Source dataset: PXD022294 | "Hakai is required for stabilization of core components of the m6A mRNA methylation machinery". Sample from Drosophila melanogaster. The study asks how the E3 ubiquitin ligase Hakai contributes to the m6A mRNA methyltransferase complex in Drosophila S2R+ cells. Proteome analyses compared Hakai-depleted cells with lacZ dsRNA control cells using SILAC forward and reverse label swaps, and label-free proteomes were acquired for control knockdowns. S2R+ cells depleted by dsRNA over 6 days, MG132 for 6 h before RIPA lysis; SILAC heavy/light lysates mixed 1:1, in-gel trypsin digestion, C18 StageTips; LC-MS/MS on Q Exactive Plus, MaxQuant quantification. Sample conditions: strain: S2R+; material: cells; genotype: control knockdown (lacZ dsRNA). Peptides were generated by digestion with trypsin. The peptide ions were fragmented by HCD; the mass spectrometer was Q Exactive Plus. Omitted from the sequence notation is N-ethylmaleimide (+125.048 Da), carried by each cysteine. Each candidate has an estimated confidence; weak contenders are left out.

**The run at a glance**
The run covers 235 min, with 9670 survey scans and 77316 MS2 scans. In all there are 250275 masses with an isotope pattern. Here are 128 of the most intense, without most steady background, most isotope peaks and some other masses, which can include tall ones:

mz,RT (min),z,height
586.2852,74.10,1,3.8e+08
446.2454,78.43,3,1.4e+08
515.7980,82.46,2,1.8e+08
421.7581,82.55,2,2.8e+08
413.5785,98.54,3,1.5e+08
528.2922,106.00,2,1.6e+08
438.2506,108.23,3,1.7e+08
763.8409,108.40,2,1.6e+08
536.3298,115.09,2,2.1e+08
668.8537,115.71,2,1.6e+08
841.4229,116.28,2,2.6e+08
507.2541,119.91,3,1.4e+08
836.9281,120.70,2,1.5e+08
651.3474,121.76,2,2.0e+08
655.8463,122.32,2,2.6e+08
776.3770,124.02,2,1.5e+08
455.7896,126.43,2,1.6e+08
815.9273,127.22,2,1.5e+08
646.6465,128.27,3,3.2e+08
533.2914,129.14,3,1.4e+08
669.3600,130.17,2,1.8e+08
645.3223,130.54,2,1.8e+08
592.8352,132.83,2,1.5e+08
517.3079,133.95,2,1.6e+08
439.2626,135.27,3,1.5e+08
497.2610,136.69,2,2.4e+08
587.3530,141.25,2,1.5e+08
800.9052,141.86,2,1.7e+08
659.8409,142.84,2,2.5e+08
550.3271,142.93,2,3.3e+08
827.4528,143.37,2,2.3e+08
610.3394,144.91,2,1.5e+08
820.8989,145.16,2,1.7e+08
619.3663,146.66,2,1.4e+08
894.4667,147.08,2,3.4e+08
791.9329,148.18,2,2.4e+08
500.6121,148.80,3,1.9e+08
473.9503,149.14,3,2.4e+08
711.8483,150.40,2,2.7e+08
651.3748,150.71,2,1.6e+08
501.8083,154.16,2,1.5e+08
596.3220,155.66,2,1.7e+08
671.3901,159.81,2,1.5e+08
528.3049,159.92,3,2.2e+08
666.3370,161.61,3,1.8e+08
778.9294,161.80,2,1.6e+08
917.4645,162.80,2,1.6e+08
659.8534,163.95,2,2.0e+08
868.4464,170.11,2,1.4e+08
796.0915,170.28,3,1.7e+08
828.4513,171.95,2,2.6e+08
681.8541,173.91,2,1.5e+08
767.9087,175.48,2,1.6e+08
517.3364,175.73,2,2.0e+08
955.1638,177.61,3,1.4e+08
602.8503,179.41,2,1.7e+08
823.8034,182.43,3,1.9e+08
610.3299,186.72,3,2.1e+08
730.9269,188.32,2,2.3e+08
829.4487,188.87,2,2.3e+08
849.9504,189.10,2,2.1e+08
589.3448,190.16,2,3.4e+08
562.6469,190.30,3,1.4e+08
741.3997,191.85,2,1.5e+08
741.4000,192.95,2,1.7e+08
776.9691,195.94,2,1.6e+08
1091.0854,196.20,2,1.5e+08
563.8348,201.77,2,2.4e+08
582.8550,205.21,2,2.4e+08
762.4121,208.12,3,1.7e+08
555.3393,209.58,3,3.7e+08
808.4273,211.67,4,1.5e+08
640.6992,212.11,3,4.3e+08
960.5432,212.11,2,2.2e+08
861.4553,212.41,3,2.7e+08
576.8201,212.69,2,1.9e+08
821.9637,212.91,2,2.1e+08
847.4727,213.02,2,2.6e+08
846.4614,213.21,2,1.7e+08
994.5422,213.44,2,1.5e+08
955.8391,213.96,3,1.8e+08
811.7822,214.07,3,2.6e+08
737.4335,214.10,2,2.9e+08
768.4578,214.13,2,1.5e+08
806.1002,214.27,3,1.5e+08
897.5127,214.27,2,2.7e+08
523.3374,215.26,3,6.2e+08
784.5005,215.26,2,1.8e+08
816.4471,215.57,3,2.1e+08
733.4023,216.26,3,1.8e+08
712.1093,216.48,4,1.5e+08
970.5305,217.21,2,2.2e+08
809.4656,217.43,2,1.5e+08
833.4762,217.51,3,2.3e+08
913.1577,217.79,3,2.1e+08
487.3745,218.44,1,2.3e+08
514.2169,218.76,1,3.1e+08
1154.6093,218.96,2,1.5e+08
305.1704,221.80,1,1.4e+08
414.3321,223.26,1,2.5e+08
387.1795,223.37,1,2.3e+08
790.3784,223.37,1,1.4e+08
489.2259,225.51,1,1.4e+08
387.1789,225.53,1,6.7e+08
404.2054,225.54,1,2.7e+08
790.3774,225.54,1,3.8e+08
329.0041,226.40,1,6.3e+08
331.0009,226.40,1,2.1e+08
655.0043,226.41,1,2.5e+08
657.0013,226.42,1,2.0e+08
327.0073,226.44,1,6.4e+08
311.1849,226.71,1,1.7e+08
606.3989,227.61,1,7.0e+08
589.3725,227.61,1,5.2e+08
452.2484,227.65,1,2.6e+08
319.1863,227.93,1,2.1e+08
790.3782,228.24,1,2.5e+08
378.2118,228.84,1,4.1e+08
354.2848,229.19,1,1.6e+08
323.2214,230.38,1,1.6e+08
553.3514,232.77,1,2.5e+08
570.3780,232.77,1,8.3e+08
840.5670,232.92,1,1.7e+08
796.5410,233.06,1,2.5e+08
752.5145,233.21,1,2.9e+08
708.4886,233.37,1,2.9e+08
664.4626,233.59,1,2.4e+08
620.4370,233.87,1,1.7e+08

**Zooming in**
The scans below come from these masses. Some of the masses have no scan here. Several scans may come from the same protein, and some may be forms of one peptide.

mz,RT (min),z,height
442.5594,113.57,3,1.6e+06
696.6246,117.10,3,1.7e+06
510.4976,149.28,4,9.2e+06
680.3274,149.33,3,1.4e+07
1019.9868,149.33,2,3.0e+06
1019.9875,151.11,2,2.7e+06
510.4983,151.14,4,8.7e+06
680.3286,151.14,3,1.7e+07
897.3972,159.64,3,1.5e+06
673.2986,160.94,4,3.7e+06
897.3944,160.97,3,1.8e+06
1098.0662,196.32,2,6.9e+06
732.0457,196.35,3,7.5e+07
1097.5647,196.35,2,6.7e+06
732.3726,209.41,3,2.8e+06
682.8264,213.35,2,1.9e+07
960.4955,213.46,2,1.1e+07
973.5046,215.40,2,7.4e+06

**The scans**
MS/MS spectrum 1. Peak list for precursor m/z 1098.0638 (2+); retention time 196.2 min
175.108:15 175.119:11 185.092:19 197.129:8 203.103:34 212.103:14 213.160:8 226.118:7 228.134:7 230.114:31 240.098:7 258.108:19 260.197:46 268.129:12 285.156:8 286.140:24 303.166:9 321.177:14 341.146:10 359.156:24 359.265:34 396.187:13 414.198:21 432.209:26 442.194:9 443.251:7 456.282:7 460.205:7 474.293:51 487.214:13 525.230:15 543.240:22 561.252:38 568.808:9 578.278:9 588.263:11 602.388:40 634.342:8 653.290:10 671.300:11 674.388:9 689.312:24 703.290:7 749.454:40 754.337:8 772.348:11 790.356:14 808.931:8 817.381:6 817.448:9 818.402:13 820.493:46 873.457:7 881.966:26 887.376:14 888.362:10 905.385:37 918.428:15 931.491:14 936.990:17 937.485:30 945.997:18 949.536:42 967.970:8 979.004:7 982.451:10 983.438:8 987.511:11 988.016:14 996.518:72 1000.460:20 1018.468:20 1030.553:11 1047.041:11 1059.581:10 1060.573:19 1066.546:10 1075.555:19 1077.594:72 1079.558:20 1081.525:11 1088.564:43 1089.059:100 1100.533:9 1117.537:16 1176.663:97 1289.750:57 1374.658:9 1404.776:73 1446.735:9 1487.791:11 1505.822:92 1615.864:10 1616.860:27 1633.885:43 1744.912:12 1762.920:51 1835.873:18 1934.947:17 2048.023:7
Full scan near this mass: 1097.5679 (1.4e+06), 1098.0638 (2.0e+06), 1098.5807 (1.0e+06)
Suggested sequence: TTTQEQTDIVQEAFKDVLK picked at isotope +1
Confidence in the match: 0.99
From: Methionine--tRNA ligase, cytoplasmic (MetRS, A1ZBE9)
Peaks accounted for: a2 = 175.108 | b2-H2O = 185.092 | b2 = 203.103 | int TQ-H2O = 212.103 | int IV = 213.160 | int VQ = 228.134 | int TQ = 230.114 | int QE-H2O = 240.098 | int QE = 258.108 | y2 = 260.197 | b3-H2O = 286.140 | int TQE-H2O = 341.146 | int TQE = 359.156 | y3 = 359.265 | b4-H2O = 414.198 | b4 = 432.209 | y4-H2O = 456.282 | int TTQE = 460.205 | y4 = 474.293 | int TQEQ = 487.214 | b5-H2O = 543.240 | b5 = 561.252 | y5 = 602.388 | b6-H2O = 671.300 | b6 = 689.312 | y6 = 749.454 | b7-H2O = 772.348 | b7 = 790.356 | y14-NH3^2+ = 808.931 | y14^2+ = 817.448 | y7 = 820.493 | y15-NH3^2+ = 873.457 | y15^2+ = 881.966 | b8-H2O = 887.376 | b8-NH3 = 888.362 | b8 = 905.385 | y16-H2O^2+ = 936.990 | y16-NH3^2+ = 937.485 | y16^2+ = 945.997 | y8 = 949.536 | b17^2+ = 967.970 | y17-H2O^2+ = 987.511 | y17-H2O^2+ M+1 = 988.016 | y17^2+ = 996.518 | b9-H2O = 1000.460 | b9 = 1018.468 | y18^2+ = 1047.041 | y9-H2O = 1059.581 | y9-NH3 = 1060.573 | y9 = 1077.594 | p-H2O^2+ = 1088.564 | p-NH3^2+ = 1089.059 | b10 = 1117.537 | y10 = 1176.663 | y11 = 1289.750 | y12 = 1404.776 | y13 = 1505.822 | y14-H2O = 1615.864 | y14-NH3 = 1616.860 | y14 = 1633.885 | y15-H2O = 1744.912 | y15 = 1762.920 | b16 = 1835.873 | b17 = 1934.947 | b18 = 2048.023

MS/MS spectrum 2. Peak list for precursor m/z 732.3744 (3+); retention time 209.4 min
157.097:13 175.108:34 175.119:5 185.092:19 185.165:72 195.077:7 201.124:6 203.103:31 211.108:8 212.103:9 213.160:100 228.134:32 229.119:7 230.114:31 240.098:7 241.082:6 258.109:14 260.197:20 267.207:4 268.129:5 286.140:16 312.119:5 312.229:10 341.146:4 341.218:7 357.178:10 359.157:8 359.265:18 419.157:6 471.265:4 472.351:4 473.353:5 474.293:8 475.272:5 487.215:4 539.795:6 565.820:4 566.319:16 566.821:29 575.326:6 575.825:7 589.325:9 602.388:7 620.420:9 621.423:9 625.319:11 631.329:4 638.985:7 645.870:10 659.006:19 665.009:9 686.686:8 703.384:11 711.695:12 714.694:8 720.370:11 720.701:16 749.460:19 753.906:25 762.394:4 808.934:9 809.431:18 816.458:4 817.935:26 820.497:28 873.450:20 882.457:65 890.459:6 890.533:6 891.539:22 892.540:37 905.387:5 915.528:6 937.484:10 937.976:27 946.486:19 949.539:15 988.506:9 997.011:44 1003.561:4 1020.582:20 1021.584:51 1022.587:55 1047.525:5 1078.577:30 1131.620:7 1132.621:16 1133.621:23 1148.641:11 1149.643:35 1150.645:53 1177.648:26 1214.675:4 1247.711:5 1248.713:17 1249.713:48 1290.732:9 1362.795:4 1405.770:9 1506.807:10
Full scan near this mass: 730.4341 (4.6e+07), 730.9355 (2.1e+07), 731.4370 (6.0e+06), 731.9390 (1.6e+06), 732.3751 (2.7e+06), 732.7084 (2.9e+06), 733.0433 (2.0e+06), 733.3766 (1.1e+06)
Suggested sequence: TTTQEQTDIVQ(deam)EAFKDVLK
Confidence in the match: 0.99
From: Methionine--tRNA ligase, cytoplasmic (MetRS, A1ZBE9)
Peaks accounted for: a2 = 175.108 | b2-H2O = 185.092 | b2 = 203.103 | y2 = 260.197 | b3-H2O = 286.140 | int TQE-H2O = 341.146 | int TQE = 359.157 | y3 = 359.265 | y4 = 474.293 | y8^2+ = 475.272 | int TQEQ = 487.215 | y9^2+ = 539.795 | y10^2+ = 589.325 | y5 = 602.388 | y16^3+ = 631.329 | y11^2+ = 645.870 | y17^3+ = 665.009 | y12^2+ = 703.384 | y6 = 749.460 | y13^2+ = 753.906 | y14-H2O^2+ = 808.934 | y14-NH3^2+ = 809.431 | y14^2+ = 817.935 | y7 = 820.497 | y15-H2O^2+ = 873.450 | y15^2+ = 882.457 | b8 = 905.387 | y16-H2O^2+ = 937.484 | y16-NH3^2+ = 937.976 | y16^2+ = 946.486 | y8 = 949.539 | y17-NH3^2+ = 988.506 | y17^2+ = 997.011 | y9 = 1078.577 | y10 = 1177.648 | y11 = 1290.732 | y12 = 1405.770 | y13 = 1506.807

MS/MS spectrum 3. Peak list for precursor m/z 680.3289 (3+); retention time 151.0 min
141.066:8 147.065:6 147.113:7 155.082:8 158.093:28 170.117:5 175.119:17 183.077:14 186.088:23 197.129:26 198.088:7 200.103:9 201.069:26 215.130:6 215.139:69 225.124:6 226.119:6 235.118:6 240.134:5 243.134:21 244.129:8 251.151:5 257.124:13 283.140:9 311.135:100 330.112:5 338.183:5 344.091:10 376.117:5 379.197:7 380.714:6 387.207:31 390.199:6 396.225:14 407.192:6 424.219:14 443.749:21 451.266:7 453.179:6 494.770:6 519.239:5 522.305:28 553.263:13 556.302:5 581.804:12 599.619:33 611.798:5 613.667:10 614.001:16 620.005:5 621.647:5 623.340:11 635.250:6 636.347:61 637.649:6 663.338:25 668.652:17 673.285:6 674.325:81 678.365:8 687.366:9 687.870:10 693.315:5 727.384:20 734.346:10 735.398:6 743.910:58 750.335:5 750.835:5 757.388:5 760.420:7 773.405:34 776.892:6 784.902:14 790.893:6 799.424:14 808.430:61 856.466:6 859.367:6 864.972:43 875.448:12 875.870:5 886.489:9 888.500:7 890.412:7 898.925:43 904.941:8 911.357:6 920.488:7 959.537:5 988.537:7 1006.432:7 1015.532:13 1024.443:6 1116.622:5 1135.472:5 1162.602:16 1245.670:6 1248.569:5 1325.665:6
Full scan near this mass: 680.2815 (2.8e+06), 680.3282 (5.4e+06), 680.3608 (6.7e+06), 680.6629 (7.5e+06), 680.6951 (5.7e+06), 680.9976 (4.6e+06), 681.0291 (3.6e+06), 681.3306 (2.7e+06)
Suggested sequence: EICDKYFELHNAIYR
Confidence in the match: 0.99
From: Methionine--tRNA ligase, cytoplasmic (MetRS, A1ZBE9)
Peaks accounted for: y1-NH3 = 158.093 | y1 = 175.119 | int NA = 186.088 | a2 = 215.139 | b2-H2O = 225.124 | b2 = 243.134 | int DK = 244.129 | int LH = 251.151 | y2 = 338.183 | int CD = 344.091 | y6^2+ = 387.207 | int DKY = 407.192 | y7^2+ = 443.749 | y3 = 451.266 | b3-H2O = 453.179 | y4 = 522.305 | int YFEL = 553.263 | y9^2+ = 581.804 | y13^3+ = 599.619 | int CDKY = 635.250 | y5 = 636.347 | y10^2+ = 663.338 | p-H2O^3+ = 674.325 | b10-H2O^2+ = 693.315 | y11^2+ = 727.384 | b11-H2O^2+ = 750.335 | b11-H2O^2+ M+1 = 750.835 | y6 = 773.405 | y12^2+ = 784.902 | b6-H2O = 859.367 | y7 = 886.489 | y13-NH3^2+ = 890.412 | y13^2+ = 898.925 | b7-H2O = 1006.432 | y8 = 1015.532 | b7 = 1024.443 | b8-H2O = 1135.472 | y9 = 1162.602 | b9-H2O = 1248.569 | y10 = 1325.665

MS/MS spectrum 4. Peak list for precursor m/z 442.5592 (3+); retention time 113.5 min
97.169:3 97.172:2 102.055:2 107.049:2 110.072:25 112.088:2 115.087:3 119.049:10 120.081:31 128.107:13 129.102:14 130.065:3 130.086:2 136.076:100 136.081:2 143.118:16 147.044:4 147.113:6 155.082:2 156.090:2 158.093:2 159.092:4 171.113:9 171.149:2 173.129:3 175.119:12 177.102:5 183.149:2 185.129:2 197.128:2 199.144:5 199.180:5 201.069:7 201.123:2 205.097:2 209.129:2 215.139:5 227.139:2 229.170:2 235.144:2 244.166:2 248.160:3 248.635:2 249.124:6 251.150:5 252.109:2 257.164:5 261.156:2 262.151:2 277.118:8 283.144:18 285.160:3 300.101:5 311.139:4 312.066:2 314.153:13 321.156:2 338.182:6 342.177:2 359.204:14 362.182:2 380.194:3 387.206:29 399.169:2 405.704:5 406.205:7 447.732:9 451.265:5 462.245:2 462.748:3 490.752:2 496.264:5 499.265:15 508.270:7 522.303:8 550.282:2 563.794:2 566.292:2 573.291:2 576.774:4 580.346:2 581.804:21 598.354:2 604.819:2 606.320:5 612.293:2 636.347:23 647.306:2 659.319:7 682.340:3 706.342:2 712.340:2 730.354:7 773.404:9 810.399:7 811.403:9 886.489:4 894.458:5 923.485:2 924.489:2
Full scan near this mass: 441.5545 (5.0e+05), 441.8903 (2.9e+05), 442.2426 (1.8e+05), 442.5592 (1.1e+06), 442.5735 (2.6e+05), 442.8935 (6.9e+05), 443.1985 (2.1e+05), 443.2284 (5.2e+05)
Relative to scan 3, the neutral mass is about 713.31 Da lighter. Shared peaks include scan 3's y2, y3, y4, y5, y6, y6^2+, y7 and y9^2+. Moved by the same mass: that scan's b7 to 311.139 (b2 here).
Suggested sequence: YFELHNAIYR
Confidence in the match: 0.99
From: Methionine--tRNA ligase, cytoplasmic (MetRS, A1ZBE9)
Peaks accounted for: E immonium = 102.055 | H immonium = 110.072 | R-NH3 immonium = 112.088 | F immonium = 120.081 | Y immonium = 136.076 | y1-NH3 = 158.093 | y1 = 175.119 | int AI = 185.129 | int FE-CO = 249.124 | int LH = 251.150 | int HN = 252.109 | int FE = 277.118 | a2 = 283.144 | b2 = 311.139 | y2-NH3 = 321.156 | y2 = 338.182 | int ELH-H2O = 362.182 | int ELH = 380.194 | y6^2+ = 387.206 | y3 = 451.265 | y8-H2O^2+ = 499.265 | y8^2+ = 508.270 | y4 = 522.303 | y9-NH3^2+ = 573.291 | y9^2+ = 581.804 | y5 = 636.347 | y6 = 773.404 | y7 = 886.489
Likely interfering peptide: VACIGAWHPSR [z=3] - b2 = 171.113 | y2 = 262.151 | y3 = 359.204 | b3 = 399.169 | y4 = 496.264 | y5 = 682.340 | y7 = 810.399 | y8 = 923.485

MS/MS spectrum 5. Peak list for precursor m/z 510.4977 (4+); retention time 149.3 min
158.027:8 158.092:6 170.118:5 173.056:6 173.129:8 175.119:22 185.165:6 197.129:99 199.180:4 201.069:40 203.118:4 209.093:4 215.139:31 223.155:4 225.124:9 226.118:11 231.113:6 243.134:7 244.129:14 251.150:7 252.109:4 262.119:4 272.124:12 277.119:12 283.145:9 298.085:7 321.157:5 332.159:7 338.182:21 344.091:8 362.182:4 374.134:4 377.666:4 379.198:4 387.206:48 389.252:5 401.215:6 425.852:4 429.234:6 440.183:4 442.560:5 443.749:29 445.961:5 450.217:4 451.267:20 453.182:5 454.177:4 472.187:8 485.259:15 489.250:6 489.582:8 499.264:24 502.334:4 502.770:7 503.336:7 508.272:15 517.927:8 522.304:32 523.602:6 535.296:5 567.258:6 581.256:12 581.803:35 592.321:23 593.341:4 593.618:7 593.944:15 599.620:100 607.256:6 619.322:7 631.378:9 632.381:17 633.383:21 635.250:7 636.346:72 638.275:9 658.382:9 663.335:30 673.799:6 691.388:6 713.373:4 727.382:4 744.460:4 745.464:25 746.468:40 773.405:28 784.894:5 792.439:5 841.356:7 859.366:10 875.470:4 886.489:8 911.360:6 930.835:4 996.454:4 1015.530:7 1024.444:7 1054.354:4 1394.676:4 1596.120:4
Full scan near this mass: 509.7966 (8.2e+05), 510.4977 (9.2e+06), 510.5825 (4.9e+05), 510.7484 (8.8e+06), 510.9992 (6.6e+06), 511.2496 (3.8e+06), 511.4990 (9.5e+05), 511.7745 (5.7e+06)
Same neutral mass as scan 3, in a different charge state, but 2 min earlier. Recurring here: scan 3's y7, y7^2+, y8, y9^2+, y10^2+, y11^2+, y12^2+ and y13^3+.
Suggested sequence: EICDKYFELHNAIYR
Confidence in the match: 0.99
From: Methionine--tRNA ligase, cytoplasmic (MetRS, A1ZBE9)
Peaks accounted for: y1-NH3 = 158.092 | y1 = 175.119 | a2 = 215.139 | int LH-CO = 223.155 | b2-H2O = 225.124 | b2 = 243.134 | int DK = 244.129 | int LH = 251.150 | int HN = 252.109 | int FE = 277.119 | y2-NH3 = 321.157 | y2 = 338.182 | int CD = 344.091 | y6^2+ = 387.206 | int YFE = 440.183 | y10^3+ = 442.560 | y7^2+ = 443.749 | y3 = 451.267 | b3-H2O = 453.182 | int CDK = 472.187 | y11^3+ = 485.259 | y8-H2O^2+ = 499.264 | y8^2+ = 508.272 | y4 = 522.304 | y12^3+ = 523.602 | y9^2+ = 581.803 | y13^3+ = 599.620 | y5-NH3 = 619.322 | int CDKY = 635.250 | y5 = 636.346 | y10^2+ = 663.335 | y11^2+ = 727.382 | y6 = 773.405 | y12^2+ = 784.894 | b6-H2O = 859.366 | y7 = 886.489 | a7 = 996.454 | y8 = 1015.530 | b7 = 1024.444

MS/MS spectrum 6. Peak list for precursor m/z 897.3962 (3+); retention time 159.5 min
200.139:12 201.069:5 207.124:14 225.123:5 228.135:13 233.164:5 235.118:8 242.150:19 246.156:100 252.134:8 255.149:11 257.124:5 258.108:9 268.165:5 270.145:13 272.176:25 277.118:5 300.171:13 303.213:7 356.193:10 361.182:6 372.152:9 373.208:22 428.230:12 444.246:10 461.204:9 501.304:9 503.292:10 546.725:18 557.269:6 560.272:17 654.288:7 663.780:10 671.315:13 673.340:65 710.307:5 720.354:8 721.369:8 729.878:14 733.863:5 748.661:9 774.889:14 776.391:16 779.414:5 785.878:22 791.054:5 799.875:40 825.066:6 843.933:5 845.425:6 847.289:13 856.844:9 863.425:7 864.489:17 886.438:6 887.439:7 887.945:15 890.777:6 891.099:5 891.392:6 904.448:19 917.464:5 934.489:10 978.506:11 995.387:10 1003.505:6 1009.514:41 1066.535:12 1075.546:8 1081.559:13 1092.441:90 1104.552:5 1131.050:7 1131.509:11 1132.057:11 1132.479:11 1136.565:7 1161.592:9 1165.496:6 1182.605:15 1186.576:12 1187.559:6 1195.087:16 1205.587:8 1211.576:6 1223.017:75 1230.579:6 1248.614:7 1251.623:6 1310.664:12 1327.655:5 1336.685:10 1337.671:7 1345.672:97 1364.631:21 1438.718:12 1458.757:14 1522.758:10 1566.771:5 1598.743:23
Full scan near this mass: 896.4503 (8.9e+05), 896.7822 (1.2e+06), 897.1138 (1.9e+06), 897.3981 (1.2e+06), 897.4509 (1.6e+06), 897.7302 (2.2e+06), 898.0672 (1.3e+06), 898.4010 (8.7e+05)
Suggested sequence: FLADRFVEGTCPHPGCGYEDAR
Confidence in the match: 0.90
From: Methionine--tRNA ligase, cytoplasmic (MetRS, A1ZBE9)
Peaks accounted for: a2 = 233.164 | y2 = 246.156 | y3 = 361.182 | y9^2+ = 546.725 | b10-NH3^2+ = 560.272 | y11^2+ = 663.780 | y6 = 710.307 | b13^2+ = 799.875 | y14^2+ = 856.844 | p-H2O^3+ = 891.392 | b8 = 978.506 | y8 = 995.387 | y9 = 1092.441 | b10 = 1136.565 | b19^2+ = 1165.496 | b20^2+ = 1223.017 | b11 = 1364.631 | b13 = 1598.743
Likely interfering peptide: NLQQQTFTIEFAPEK [z=2] - b2 = 228.135 | b3 = 356.193 | y3 = 373.208 | y4 = 444.246 | y6 = 720.354 | y8 = 934.489 | y9 = 1081.559 | y10 = 1182.605 | y11 = 1310.664 | y12 = 1438.718 | y13 = 1566.771

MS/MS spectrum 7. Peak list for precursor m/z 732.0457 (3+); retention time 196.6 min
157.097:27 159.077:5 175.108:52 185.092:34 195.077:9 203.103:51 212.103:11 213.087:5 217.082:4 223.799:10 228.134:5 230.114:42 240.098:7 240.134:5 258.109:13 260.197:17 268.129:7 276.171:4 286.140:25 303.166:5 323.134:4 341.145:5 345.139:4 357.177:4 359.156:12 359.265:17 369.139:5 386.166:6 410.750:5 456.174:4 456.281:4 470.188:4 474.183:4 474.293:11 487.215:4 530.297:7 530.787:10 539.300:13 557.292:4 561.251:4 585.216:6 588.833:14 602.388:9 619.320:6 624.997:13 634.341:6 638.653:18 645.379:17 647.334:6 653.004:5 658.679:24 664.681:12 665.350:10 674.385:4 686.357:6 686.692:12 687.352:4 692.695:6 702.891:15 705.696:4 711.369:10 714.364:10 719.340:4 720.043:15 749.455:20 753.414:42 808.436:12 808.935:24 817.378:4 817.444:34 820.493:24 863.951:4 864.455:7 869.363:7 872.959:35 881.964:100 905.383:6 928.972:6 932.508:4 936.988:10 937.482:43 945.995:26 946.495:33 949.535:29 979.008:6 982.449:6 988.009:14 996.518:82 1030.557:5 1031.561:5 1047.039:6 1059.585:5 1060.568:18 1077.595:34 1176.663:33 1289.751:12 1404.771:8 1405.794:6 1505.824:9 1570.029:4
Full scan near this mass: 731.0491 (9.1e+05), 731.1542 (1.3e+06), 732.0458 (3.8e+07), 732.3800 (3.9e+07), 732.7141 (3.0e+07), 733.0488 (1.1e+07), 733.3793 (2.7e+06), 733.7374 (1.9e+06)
Against scan 2, the neutral mass is about 0.99 Da lighter. The peaks in common include that scan's b8, y2, y3, y4, y5, y6, y7 and y8. Moved by the same mass, divided by the ion's charge: that scan's y9 to 1077.595, y9^2+ to 539.300, y10 to 1176.663, y10^2+ to 588.833, y11 to 1289.751.
Suggested sequence: TTTQEQTDIVQEAFKDVLK
Confidence in the match: 0.99
From: Methionine--tRNA ligase, cytoplasmic (MetRS, A1ZBE9)
Peaks accounted for: a2 = 175.108 | b2-H2O = 185.092 | b2 = 203.103 | int TQ-H2O = 212.103 | int TD = 217.082 | int VQ = 228.134 | int TQ = 230.114 | int QE-H2O = 240.098 | int QE = 258.109 | y2 = 260.197 | int FK = 276.171 | b3-H2O = 286.140 | int TQE-H2O = 341.145 | int QTD = 345.139 | int VQE = 357.177 | int TQE = 359.156 | y3 = 359.265 | int QEQ = 386.166 | y7^2+ = 410.750 | y4-H2O = 456.281 | int EQTD = 474.183 | y4 = 474.293 | int TQEQ = 487.215 | y9-H2O^2+ = 530.297 | y9-NH3^2+ = 530.787 | y9^2+ = 539.300 | b5 = 561.251 | y10^2+ = 588.833 | y5 = 602.388 | y11^2+ = 645.379 | y17^3+ = 664.681 | y12^2+ = 702.891 | y6 = 749.455 | y13^2+ = 753.414 | y14-H2O^2+ = 808.436 | y14-NH3^2+ = 808.935 | y14^2+ = 817.444 | y7 = 820.493 | y15-H2O^2+ = 872.959 | y15^2+ = 881.964 | b8 = 905.383 | y8-NH3 = 932.508 | y16-H2O^2+ = 936.988 | y16-NH3^2+ = 937.482 | y16^2+ = 945.995 | y16^2+ M+1 = 946.495 | y8 = 949.535 | y17-NH3^2+ = 988.009 | y17^2+ = 996.518 | y18^2+ = 1047.039 | y9-H2O = 1059.585 | y9-NH3 = 1060.568 | y9 = 1077.595 | y10 = 1176.663 | y11 = 1289.751 | y12 = 1404.771 | y13 = 1505.824

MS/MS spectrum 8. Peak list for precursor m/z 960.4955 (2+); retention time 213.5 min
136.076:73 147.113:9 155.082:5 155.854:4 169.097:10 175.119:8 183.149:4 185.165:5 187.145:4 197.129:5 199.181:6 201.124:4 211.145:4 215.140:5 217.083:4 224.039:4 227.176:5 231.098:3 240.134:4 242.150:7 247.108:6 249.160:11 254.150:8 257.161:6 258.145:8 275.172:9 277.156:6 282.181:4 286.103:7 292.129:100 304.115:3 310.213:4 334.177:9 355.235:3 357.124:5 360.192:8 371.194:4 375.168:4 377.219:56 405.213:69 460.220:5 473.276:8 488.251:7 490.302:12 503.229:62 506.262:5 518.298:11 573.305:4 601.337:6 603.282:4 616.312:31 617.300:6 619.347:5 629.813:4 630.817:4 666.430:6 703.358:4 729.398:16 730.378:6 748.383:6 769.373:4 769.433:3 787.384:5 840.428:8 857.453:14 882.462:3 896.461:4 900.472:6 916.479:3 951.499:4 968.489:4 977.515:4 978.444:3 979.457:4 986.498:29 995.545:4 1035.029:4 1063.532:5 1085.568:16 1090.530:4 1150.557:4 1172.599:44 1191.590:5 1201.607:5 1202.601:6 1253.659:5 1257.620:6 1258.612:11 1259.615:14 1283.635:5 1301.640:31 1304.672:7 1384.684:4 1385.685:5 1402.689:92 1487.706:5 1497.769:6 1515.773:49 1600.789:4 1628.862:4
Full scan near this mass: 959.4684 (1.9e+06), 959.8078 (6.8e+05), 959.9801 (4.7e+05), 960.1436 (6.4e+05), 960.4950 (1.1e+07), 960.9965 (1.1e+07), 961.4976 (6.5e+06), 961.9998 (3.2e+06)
Suggested sequence: AGYIITESVEQLLCQK
Confidence in the match: 0.99
From: Methionine--tRNA ligase, cytoplasmic (MetRS, A1ZBE9)
Peaks accounted for: Y immonium = 136.076 | y1 = 147.113 | int IT-CO = 187.145 | int IT-H2O = 197.129 | int II-CO = 199.181 | int IT = 215.140 | int ES = 217.083 | int II = 227.176 | int TE = 231.098 | int QL = 242.150 | int YI-CO = 249.160 | y2-H2O = 257.161 | y2-NH3 = 258.145 | y2 = 275.172 | int YI = 277.156 | b3 = 292.129 | int GYI = 334.177 | int QLL = 355.235 | int CQ = 357.124 | int EQL = 371.194 | a4 = 377.219 | b4 = 405.213 | a5 = 490.302 | y3 = 503.229 | b5 = 518.298 | b6-H2O = 601.337 | y4 = 616.312 | b6 = 619.347 | y5 = 729.398 | b7-H2O = 730.378 | b7 = 748.383 | y6-NH3 = 840.428 | y6 = 857.453 | y14^2+ = 896.461 | b9-H2O = 916.479 | y7-H2O = 968.489 | y7 = 986.498 | b10 = 1063.532 | y8 = 1085.568 | y9 = 1172.599 | b11 = 1191.590 | y10-H2O = 1283.635 | y10 = 1301.640 | b12 = 1304.672 | y11-H2O = 1384.684 | y11-H2O M+1 = 1385.685 | y11 = 1402.689 | y12-H2O = 1497.769 | y12 = 1515.773 | y13 = 1628.862

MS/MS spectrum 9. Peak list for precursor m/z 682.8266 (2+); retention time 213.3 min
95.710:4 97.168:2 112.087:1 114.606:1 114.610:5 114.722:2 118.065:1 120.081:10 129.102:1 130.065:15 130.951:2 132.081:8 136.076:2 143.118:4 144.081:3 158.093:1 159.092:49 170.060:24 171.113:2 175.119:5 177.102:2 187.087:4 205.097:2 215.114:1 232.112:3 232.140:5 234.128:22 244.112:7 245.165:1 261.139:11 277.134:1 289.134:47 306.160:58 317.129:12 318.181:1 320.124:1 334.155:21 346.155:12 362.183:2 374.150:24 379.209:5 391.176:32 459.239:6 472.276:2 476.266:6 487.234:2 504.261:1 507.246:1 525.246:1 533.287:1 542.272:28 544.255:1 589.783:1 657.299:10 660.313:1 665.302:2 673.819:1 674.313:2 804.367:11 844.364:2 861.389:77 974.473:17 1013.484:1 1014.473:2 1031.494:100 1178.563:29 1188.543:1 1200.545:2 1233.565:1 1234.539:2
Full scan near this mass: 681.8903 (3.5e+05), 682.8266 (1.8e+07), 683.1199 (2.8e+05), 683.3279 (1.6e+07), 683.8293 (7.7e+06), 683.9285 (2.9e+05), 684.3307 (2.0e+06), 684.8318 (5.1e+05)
Suggested sequence: WFGIGFDYFGR
Confidence in the match: 0.99
From: Methionine--tRNA ligase, cytoplasmic (MetRS, A1ZBE9)
Peaks accounted for: R-NH3 immonium = 112.087 | F immonium = 120.081 | Y immonium = 136.076 | int GI-CO = 143.118 | y1-NH3 = 158.093 | W immonium = 159.092 | int GI = 171.113 | y1 = 175.119 | int FG-CO = 177.102 | int FG = 205.097 | y2-NH3 = 215.114 | y2 = 232.140 | a2 = 306.160 | int FGI = 318.181 | int GFD = 320.124 | b2 = 334.155 | y3-NH3 = 362.183 | y3 = 379.209 | b3 = 391.176 | a4 = 476.266 | b4 = 504.261 | y9-H2O^2+ = 507.246 | y4-NH3 = 525.246 | y4 = 542.272 | y10^2+ = 589.783 | y5 = 657.299 | p-H2O^2+ = 673.819 | p-NH3^2+ = 674.313 | y6 = 804.367 | y7-NH3 = 844.364 | y7 = 861.389 | y8 = 974.473 | y9-H2O = 1013.484 | y9-NH3 = 1014.473 | y9 = 1031.494 | y10 = 1178.563

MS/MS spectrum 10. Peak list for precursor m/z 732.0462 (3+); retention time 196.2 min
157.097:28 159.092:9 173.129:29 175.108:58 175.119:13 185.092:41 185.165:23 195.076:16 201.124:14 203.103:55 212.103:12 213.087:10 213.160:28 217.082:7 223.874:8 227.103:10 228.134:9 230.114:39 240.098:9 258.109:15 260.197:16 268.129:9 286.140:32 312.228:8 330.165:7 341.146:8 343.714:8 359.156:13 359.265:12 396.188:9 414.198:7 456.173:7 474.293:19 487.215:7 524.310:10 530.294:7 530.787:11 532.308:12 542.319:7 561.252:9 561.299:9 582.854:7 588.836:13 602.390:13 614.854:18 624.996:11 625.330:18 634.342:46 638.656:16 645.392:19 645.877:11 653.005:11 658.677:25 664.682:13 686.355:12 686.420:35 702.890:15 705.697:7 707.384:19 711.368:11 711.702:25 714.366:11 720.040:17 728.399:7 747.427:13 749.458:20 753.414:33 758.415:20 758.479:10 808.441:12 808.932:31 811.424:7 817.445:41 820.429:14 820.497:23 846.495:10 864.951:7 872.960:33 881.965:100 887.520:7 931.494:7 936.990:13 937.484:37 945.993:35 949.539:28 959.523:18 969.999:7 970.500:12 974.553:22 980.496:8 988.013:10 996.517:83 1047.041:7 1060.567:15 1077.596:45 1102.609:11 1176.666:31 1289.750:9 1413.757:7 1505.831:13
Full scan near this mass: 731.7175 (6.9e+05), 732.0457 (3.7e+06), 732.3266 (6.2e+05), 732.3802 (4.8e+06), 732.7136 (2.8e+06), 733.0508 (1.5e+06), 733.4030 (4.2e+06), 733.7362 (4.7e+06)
Same precursor as scan 7 and at about the same time. The peaks in common include that scan's y13, y13^2+, y14^2+, y15^2+, y16^2+, y17^2+, y17^3+ and y18^2+.
Suggested sequence: TTTQEQTDIVQEAFKDVLK
Confidence in the match: 0.99
From: Methionine--tRNA ligase, cytoplasmic (MetRS, A1ZBE9)
Peaks accounted for: a2 = 175.108 | b2-H2O = 185.092 | int IV-CO = 185.165 | b2 = 203.103 | int TQ-H2O = 212.103 | int IV = 213.160 | int TD = 217.082 | int VQ = 228.134 | int TQ = 230.114 | int QE-H2O = 240.098 | int QE = 258.109 | y2 = 260.197 | b3-H2O = 286.140 | int TDI = 330.165 | int TQE-H2O = 341.146 | int TQE = 359.156 | y3 = 359.265 | b4-H2O = 414.198 | y4 = 474.293 | int TQEQ = 487.215 | y9-H2O^2+ = 530.294 | y9-NH3^2+ = 530.787 | b5 = 561.252 | y10^2+ = 588.836 | y5 = 602.390 | y17^3+ = 664.682 | y12^2+ = 702.890 | y6 = 749.458 | y13^2+ = 753.414 | y14-H2O^2+ = 808.441 | y14-NH3^2+ = 808.932 | y14^2+ = 817.445 | y7 = 820.497 | y15-H2O^2+ = 872.960 | y15^2+ = 881.965 | y16-H2O^2+ = 936.990 | y16-NH3^2+ = 937.484 | y16^2+ = 945.993 | y8 = 949.539 | y17-NH3^2+ = 988.013 | y17^2+ = 996.517 | y18^2+ = 1047.041 | y9-NH3 = 1060.567 | y9 = 1077.596 | y10 = 1176.666 | y11 = 1289.750 | y13 = 1505.831

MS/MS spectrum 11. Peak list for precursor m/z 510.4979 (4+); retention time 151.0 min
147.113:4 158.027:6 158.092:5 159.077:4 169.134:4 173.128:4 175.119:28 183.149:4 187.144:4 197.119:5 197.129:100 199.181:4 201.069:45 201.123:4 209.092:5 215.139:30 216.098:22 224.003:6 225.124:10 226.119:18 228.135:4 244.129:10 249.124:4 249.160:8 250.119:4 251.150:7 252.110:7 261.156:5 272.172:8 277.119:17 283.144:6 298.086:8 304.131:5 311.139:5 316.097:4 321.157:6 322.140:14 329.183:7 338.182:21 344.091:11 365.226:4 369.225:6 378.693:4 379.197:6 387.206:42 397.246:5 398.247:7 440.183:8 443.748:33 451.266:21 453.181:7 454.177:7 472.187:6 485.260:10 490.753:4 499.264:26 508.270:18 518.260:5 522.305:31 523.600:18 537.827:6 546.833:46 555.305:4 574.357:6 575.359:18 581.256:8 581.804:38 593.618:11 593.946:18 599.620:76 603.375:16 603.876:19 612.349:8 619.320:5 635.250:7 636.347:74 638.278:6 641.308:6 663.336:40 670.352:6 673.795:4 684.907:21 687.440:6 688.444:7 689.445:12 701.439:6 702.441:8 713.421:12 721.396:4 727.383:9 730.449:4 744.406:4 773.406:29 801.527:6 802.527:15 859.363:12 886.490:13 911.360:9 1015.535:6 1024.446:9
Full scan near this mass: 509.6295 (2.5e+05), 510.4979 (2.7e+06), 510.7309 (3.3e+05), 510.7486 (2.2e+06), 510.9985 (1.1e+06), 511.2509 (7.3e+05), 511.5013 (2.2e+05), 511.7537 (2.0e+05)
Same precursor as scan 5, but 2 min later. Shared peaks include that scan's y8, y8^2+, y9^2+, y10^2+, y11^2+, y11^3+, y12^3+ and y13^3+.
Suggested sequence: EICDKYFELHNAIYR
Confidence in the match: 0.99
From: Methionine--tRNA ligase, cytoplasmic (MetRS, A1ZBE9)
Peaks accounted for: y1-NH3 = 158.092 | y1 = 175.119 | a2 = 215.139 | b2-H2O = 225.124 | int DK = 244.129 | int FE-CO = 249.124 | int LH = 251.150 | int HN = 252.110 | int FE = 277.119 | int YF-CO = 283.144 | int YF = 311.139 | int CD-CO = 316.097 | y2-NH3 = 321.157 | y2 = 338.182 | int CD = 344.091 | y6-NH3^2+ = 378.693 | y6^2+ = 387.206 | int YFE = 440.183 | y7^2+ = 443.748 | y3 = 451.266 | b3-H2O = 453.181 | int CDK = 472.187 | y11^3+ = 485.260 | y8-H2O^2+ = 499.264 | y8^2+ = 508.270 | y4 = 522.305 | y12^3+ = 523.600 | y9^2+ = 581.804 | y13^3+ = 599.620 | y5-NH3 = 619.320 | int CDKY = 635.250 | y5 = 636.347 | y10^2+ = 663.336 | y11^2+ = 727.383 | y6 = 773.406 | b6-H2O = 859.363 | y7 = 886.490 | y8 = 1015.535 | b7 = 1024.446

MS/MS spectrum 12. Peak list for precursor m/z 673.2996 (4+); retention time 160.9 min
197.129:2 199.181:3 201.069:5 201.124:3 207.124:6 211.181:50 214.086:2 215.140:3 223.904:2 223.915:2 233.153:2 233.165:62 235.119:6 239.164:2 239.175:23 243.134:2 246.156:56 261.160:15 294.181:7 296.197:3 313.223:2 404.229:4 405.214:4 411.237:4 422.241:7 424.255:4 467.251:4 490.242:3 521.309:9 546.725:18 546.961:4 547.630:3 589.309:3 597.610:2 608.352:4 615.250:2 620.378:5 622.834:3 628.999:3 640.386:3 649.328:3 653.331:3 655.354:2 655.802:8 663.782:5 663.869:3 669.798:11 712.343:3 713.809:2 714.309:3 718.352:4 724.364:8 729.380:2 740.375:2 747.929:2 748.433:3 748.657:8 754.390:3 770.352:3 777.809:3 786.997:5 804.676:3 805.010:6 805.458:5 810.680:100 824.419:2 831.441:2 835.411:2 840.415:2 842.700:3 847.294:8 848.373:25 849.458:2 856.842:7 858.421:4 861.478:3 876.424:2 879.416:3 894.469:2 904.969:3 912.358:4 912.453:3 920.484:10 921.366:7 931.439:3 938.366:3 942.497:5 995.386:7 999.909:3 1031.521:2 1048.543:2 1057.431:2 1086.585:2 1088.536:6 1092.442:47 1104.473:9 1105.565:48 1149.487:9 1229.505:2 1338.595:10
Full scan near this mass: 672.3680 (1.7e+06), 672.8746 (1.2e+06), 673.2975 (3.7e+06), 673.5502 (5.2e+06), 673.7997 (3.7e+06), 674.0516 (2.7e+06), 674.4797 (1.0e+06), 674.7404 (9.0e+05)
The same neutral mass as scan 6, in a different charge state. The peaks in common include that scan's y2, y8, y9, y9^2+, y11^2+ and y14^2+.
Suggested sequence: FLADRFVEGTCPHPGCGYEDAR
Confidence in the match: 0.99
From: Methionine--tRNA ligase, cytoplasmic (MetRS, A1ZBE9)
Peaks accounted for: int PH-CO = 207.124 | a2 = 233.165 | int PH = 235.119 | y2 = 246.156 | b2 = 261.160 | int ADRF = 490.242 | y9^2+ = 546.725 | y10^2+ = 615.250 | y11^2+ = 663.782 | y18^3+ = 748.657 | y12^2+ = 777.809 | y19^3+ = 786.997 | y20^3+ = 810.680 | y21^3+ = 848.373 | b7 = 849.458 | y14^2+ = 856.842 | y15-H2O^2+ = 912.358 | y15^2+ = 921.366 | y7 = 938.366 | y8 = 995.386 | y9 = 1092.442 | y10 = 1229.505

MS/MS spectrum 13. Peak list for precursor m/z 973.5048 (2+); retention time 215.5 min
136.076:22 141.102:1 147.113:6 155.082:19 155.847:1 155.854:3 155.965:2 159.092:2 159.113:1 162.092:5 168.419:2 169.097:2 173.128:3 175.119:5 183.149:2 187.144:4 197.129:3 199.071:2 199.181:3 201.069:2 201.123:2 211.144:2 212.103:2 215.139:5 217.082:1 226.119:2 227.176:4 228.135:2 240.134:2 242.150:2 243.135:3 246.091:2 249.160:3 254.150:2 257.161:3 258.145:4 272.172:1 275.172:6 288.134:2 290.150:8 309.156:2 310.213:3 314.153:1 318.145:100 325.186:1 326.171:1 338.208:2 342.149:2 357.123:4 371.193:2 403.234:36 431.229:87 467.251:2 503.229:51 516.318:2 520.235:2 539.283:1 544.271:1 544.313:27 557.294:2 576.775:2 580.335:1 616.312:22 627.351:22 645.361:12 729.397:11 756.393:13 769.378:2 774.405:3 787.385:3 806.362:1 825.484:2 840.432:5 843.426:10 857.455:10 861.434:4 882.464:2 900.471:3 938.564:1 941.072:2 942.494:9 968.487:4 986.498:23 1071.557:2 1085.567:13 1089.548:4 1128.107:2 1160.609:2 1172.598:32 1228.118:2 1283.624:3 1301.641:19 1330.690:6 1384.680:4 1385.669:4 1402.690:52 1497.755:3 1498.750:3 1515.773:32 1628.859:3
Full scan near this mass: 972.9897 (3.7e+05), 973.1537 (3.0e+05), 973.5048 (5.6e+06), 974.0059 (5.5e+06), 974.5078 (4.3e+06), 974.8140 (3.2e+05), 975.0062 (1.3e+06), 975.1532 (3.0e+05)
Compared with scan 8, this peptide measures about 26.02 Da heavier. Recurring here: scan 8's y6, y7, y8, y9, y10, y11, y12 and y13. Shifted by that mass: that scan's b3 to 318.145, b4 to 431.229, b5 to 544.313, b6 to 645.361, b7 to 774.405.
Suggested sequence: (+26)-AGYIITESVEQLLCQK
Confidence in the match: 0.85
From: Methionine--tRNA ligase, cytoplasmic (MetRS, A1ZBE9)
Peaks accounted for: Y immonium = 136.076 | y1 = 147.113 | b2 = 155.082 | int IT-CO = 187.144 | int IT-H2O = 197.129 | int ES-H2O = 199.071 | int II-CO = 199.181 | int IT = 215.139 | int ES = 217.082 | int II = 227.176 | int QL = 242.150 | y2-H2O = 257.161 | y2-NH3 = 258.145 | y2 = 275.172 | a3 = 290.150 | int LC-CO = 314.153 | b3 = 318.145 | int LC = 342.149 | int CQ = 357.123 | int EQL = 371.193 | a4 = 403.234 | b4 = 431.229 | y3 = 503.229 | a5 = 516.318 | b5 = 544.313 | y4 = 616.312 | b6-H2O = 627.351 | b6 = 645.361 | y5 = 729.397 | b7-H2O = 756.393 | b7 = 774.405 | y6-NH3 = 840.432 | b8-H2O = 843.426 | y6 = 857.455 | b8 = 861.434 | b9-H2O = 942.494 | y7-H2O = 968.487 | y7 = 986.498 | y8 = 1085.567 | b10 = 1089.548 | y9 = 1172.598 | y10-H2O = 1283.624 | y10 = 1301.641 | b12 = 1330.690 | y11-H2O = 1384.680 | y11-NH3 = 1385.669 | y11 = 1402.690 | y12-H2O = 1497.755 | y12-NH3 = 1498.750 | y12 = 1515.773 | y13 = 1628.859

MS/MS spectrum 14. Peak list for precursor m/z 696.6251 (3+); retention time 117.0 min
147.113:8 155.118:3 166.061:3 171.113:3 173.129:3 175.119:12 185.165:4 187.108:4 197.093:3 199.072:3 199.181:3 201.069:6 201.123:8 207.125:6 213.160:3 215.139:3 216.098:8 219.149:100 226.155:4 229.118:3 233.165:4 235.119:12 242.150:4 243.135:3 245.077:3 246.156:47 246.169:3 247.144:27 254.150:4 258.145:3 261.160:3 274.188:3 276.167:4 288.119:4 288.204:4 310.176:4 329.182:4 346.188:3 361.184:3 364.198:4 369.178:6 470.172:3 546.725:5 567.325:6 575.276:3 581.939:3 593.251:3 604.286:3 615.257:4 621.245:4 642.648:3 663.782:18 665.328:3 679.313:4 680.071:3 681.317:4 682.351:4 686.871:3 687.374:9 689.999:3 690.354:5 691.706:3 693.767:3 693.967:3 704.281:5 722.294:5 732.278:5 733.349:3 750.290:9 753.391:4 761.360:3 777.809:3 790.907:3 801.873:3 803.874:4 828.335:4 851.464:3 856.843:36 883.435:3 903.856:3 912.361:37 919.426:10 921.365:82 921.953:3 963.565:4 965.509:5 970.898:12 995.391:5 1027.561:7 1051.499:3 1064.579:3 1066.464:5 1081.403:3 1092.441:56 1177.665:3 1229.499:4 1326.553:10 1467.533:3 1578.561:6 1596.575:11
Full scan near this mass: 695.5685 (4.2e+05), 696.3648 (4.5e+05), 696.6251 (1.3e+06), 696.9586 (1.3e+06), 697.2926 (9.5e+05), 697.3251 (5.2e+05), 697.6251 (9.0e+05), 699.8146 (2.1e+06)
Against scan 6, the neutral mass is about 602.31 Da lighter. Recurring here: that scan's y2, y3, y8, y9, y9^2+, y11^2+ and y14^2+.
Suggested sequence: FVEGTCPHPGCGYEDAR
Confidence in the match: 0.99
From: Methionine--tRNA ligase, cytoplasmic (MetRS, A1ZBE9)
Peaks accounted for: y1 = 175.119 | int VE-CO = 201.123 | int PH-CO = 207.125 | a2 = 219.149 | int VE = 229.118 | int PH = 235.119 | int ED = 245.077 | y2 = 246.156 | b2 = 247.144 | int EGT = 288.119 | y3 = 361.184 | y9^2+ = 546.725 | y10^2+ = 615.257 | y11^2+ = 663.782 | y12^2+ = 777.809 | y13^2+ = 828.335 | y14^2+ = 856.843 | y15-H2O^2+ = 912.361 | y15^2+ = 921.365 | y16^2+ = 970.898 | y8 = 995.391 | y9 = 1092.441 | y10 = 1229.499 | y11 = 1326.553

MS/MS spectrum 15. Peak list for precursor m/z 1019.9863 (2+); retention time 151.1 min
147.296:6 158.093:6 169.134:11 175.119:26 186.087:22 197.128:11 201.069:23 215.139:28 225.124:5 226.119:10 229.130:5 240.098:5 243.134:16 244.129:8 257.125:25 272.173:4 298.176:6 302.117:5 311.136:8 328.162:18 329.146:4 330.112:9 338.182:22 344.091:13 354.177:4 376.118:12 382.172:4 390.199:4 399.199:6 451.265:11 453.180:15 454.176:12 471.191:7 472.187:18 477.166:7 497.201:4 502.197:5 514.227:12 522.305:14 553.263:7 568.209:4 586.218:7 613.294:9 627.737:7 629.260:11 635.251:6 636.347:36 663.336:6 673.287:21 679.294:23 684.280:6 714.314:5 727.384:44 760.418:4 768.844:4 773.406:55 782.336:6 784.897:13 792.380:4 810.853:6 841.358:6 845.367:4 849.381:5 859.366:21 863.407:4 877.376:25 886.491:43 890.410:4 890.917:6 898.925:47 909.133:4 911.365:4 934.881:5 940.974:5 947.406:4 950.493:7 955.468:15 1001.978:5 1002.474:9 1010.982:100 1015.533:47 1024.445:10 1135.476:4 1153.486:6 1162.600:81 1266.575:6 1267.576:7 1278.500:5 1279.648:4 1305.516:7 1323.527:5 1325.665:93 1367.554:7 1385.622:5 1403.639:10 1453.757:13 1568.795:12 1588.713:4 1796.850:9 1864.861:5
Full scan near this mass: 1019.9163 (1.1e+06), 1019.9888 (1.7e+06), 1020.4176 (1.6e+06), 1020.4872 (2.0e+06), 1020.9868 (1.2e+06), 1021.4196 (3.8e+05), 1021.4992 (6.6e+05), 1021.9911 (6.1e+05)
The same neutral mass as scan 5, at another charge, but 2 min later. The peaks in common include that scan's y4, y5, y6, y7, y8, y10^2+, y11^2+ and y12^2+.
Suggested sequence: EICDKYFELHNAIYR
Confidence in the match: 0.99
From: Methionine--tRNA ligase, cytoplasmic (MetRS, A1ZBE9)
Peaks accounted for: y1-NH3 = 158.093 | y1 = 175.119 | int NA = 186.087 | a2 = 215.139 | b2-H2O = 225.124 | b2 = 243.134 | int DK = 244.129 | y2 = 338.182 | int CD = 344.091 | y3 = 451.265 | b3-H2O = 453.180 | b3 = 471.191 | int CDK = 472.187 | y4 = 522.305 | int YFEL = 553.263 | b4-H2O = 568.209 | b4 = 586.218 | int CDKY = 635.251 | y5 = 636.347 | y10^2+ = 663.336 | b5 = 714.314 | y11^2+ = 727.384 | y6 = 773.406 | y12^2+ = 784.897 | a6 = 849.381 | b6-H2O = 859.366 | b6 = 877.376 | y7 = 886.491 | y13-NH3^2+ = 890.410 | y13-NH3^2+ M+1 = 890.917 | y13^2+ = 898.925 | y14^2+ = 955.468 | p-H2O^2+ = 1010.982 | y8 = 1015.533 | b7 = 1024.445 | b8-H2O = 1135.476 | b8 = 1153.486 | y9 = 1162.600 | b9 = 1266.575 | b9 M+1 = 1267.576 | y10 = 1325.665 | b10-H2O = 1385.622 | b10 = 1403.639 | y11 = 1453.757 | y12 = 1568.795 | b12 = 1588.713 | y13 = 1796.850 | b14 = 1864.861

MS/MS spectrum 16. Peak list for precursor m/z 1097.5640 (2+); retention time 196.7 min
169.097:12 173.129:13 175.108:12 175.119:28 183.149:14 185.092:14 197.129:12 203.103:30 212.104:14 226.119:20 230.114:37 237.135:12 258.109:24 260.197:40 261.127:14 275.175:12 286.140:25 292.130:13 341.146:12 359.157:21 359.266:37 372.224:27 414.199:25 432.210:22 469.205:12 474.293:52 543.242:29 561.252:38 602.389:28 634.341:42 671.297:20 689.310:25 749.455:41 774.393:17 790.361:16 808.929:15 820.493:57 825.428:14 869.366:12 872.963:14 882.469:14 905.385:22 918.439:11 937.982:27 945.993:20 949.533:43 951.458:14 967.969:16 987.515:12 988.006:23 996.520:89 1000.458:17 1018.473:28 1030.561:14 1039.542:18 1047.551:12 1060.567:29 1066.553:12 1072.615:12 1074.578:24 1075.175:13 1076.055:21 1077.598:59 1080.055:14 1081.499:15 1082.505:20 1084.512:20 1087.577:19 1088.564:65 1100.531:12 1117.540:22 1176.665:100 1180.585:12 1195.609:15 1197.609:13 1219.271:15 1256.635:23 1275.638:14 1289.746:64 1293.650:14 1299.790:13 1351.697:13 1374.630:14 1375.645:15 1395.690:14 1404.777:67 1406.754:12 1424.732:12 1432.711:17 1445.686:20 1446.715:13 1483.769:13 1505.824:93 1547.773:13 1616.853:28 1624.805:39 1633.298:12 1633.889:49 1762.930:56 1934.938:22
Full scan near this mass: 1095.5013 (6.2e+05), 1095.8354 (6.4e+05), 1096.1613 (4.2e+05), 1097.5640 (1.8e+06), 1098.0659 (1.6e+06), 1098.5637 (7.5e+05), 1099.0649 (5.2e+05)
Same neutral mass as scan 7, in a different charge state and at about the same time. The peaks in common include scan 7's y8, y9, y10, y11, y12, y13, y16^2+ and y17^2+.
Suggested sequence: TTTQEQTDIVQEAFKDVLK
Confidence in the match: 0.99
From: Methionine--tRNA ligase, cytoplasmic (MetRS, A1ZBE9)
Peaks accounted for: a2 = 175.108 | b2-H2O = 185.092 | b2 = 203.103 | int TQ-H2O = 212.104 | int TQ = 230.114 | int QE = 258.109 | y2 = 260.197 | b3-H2O = 286.140 | int TQE-H2O = 341.146 | int TQE = 359.157 | y3 = 359.266 | b4-H2O = 414.199 | b4 = 432.210 | y4 = 474.293 | b5-H2O = 543.242 | b5 = 561.252 | y5 = 602.389 | b6-H2O = 671.297 | b6 = 689.310 | y6 = 749.455 | b7 = 790.361 | y14-NH3^2+ = 808.929 | y7 = 820.493 | y15-H2O^2+ = 872.963 | b8 = 905.385 | b16^2+ = 918.439 | y16^2+ = 945.993 | y8 = 949.533 | b17^2+ = 967.969 | y17-H2O^2+ = 987.515 | y17-NH3^2+ = 988.006 | y17^2+ = 996.520 | b9-H2O = 1000.458 | b9 = 1018.473 | y9-NH3 = 1060.567 | y9 = 1077.598 | p-H2O^2+ = 1088.564 | b10 = 1117.540 | y10 = 1176.665 | y11 = 1289.746 | b12 = 1374.630 | y12 = 1404.777 | b13 = 1445.686 | y13 = 1505.824 | y14-NH3 = 1616.853 | y14 = 1633.889 | y15 = 1762.930 | b17 = 1934.938

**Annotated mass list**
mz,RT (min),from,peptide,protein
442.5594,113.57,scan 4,YFELHNAIYR,MetRS
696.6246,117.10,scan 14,FVEGTCPHPGCGYEDAR,MetRS
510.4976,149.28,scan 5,EICDKYFELHNAIYR,MetRS
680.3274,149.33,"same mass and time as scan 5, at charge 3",EICDKYFELHNAIYR,MetRS
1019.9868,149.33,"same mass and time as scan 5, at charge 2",EICDKYFELHNAIYR,MetRS
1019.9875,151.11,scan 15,EICDKYFELHNAIYR,MetRS
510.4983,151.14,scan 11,EICDKYFELHNAIYR,MetRS
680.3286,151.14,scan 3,EICDKYFELHNAIYR,MetRS
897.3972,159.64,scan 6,FLADRFVEGTCPHPGCGYEDAR,MetRS
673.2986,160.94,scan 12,FLADRFVEGTCPHPGCGYEDAR,MetRS
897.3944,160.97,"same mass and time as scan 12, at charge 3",FLADRFVEGTCPHPGCGYEDAR,MetRS
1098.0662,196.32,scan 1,TTTQEQTDIVQEAFKDVLK picked at isotope +1,MetRS
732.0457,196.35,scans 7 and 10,TTTQEQTDIVQEAFKDVLK,MetRS
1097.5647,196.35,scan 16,TTTQEQTDIVQEAFKDVLK,MetRS
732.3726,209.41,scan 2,TTTQEQTDIVQ(deam)EAFKDVLK,MetRS
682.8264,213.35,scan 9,WFGIGFDYFGR,MetRS
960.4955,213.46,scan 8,AGYIITESVEQLLCQK,MetRS
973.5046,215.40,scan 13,(+26)-AGYIITESVEQLLCQK,MetRS

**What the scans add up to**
- Scans 1, 2, 3, 4, 5, 6, 7, 8, 9, 10, 11, 12, 13, 14, 15 and 16: 7 peptides of Methionine--tRNA ligase, cytoplasmic (MetRS, A1ZBE9). These scans cover residues 321-381 and 385-406 of its 1022 residues.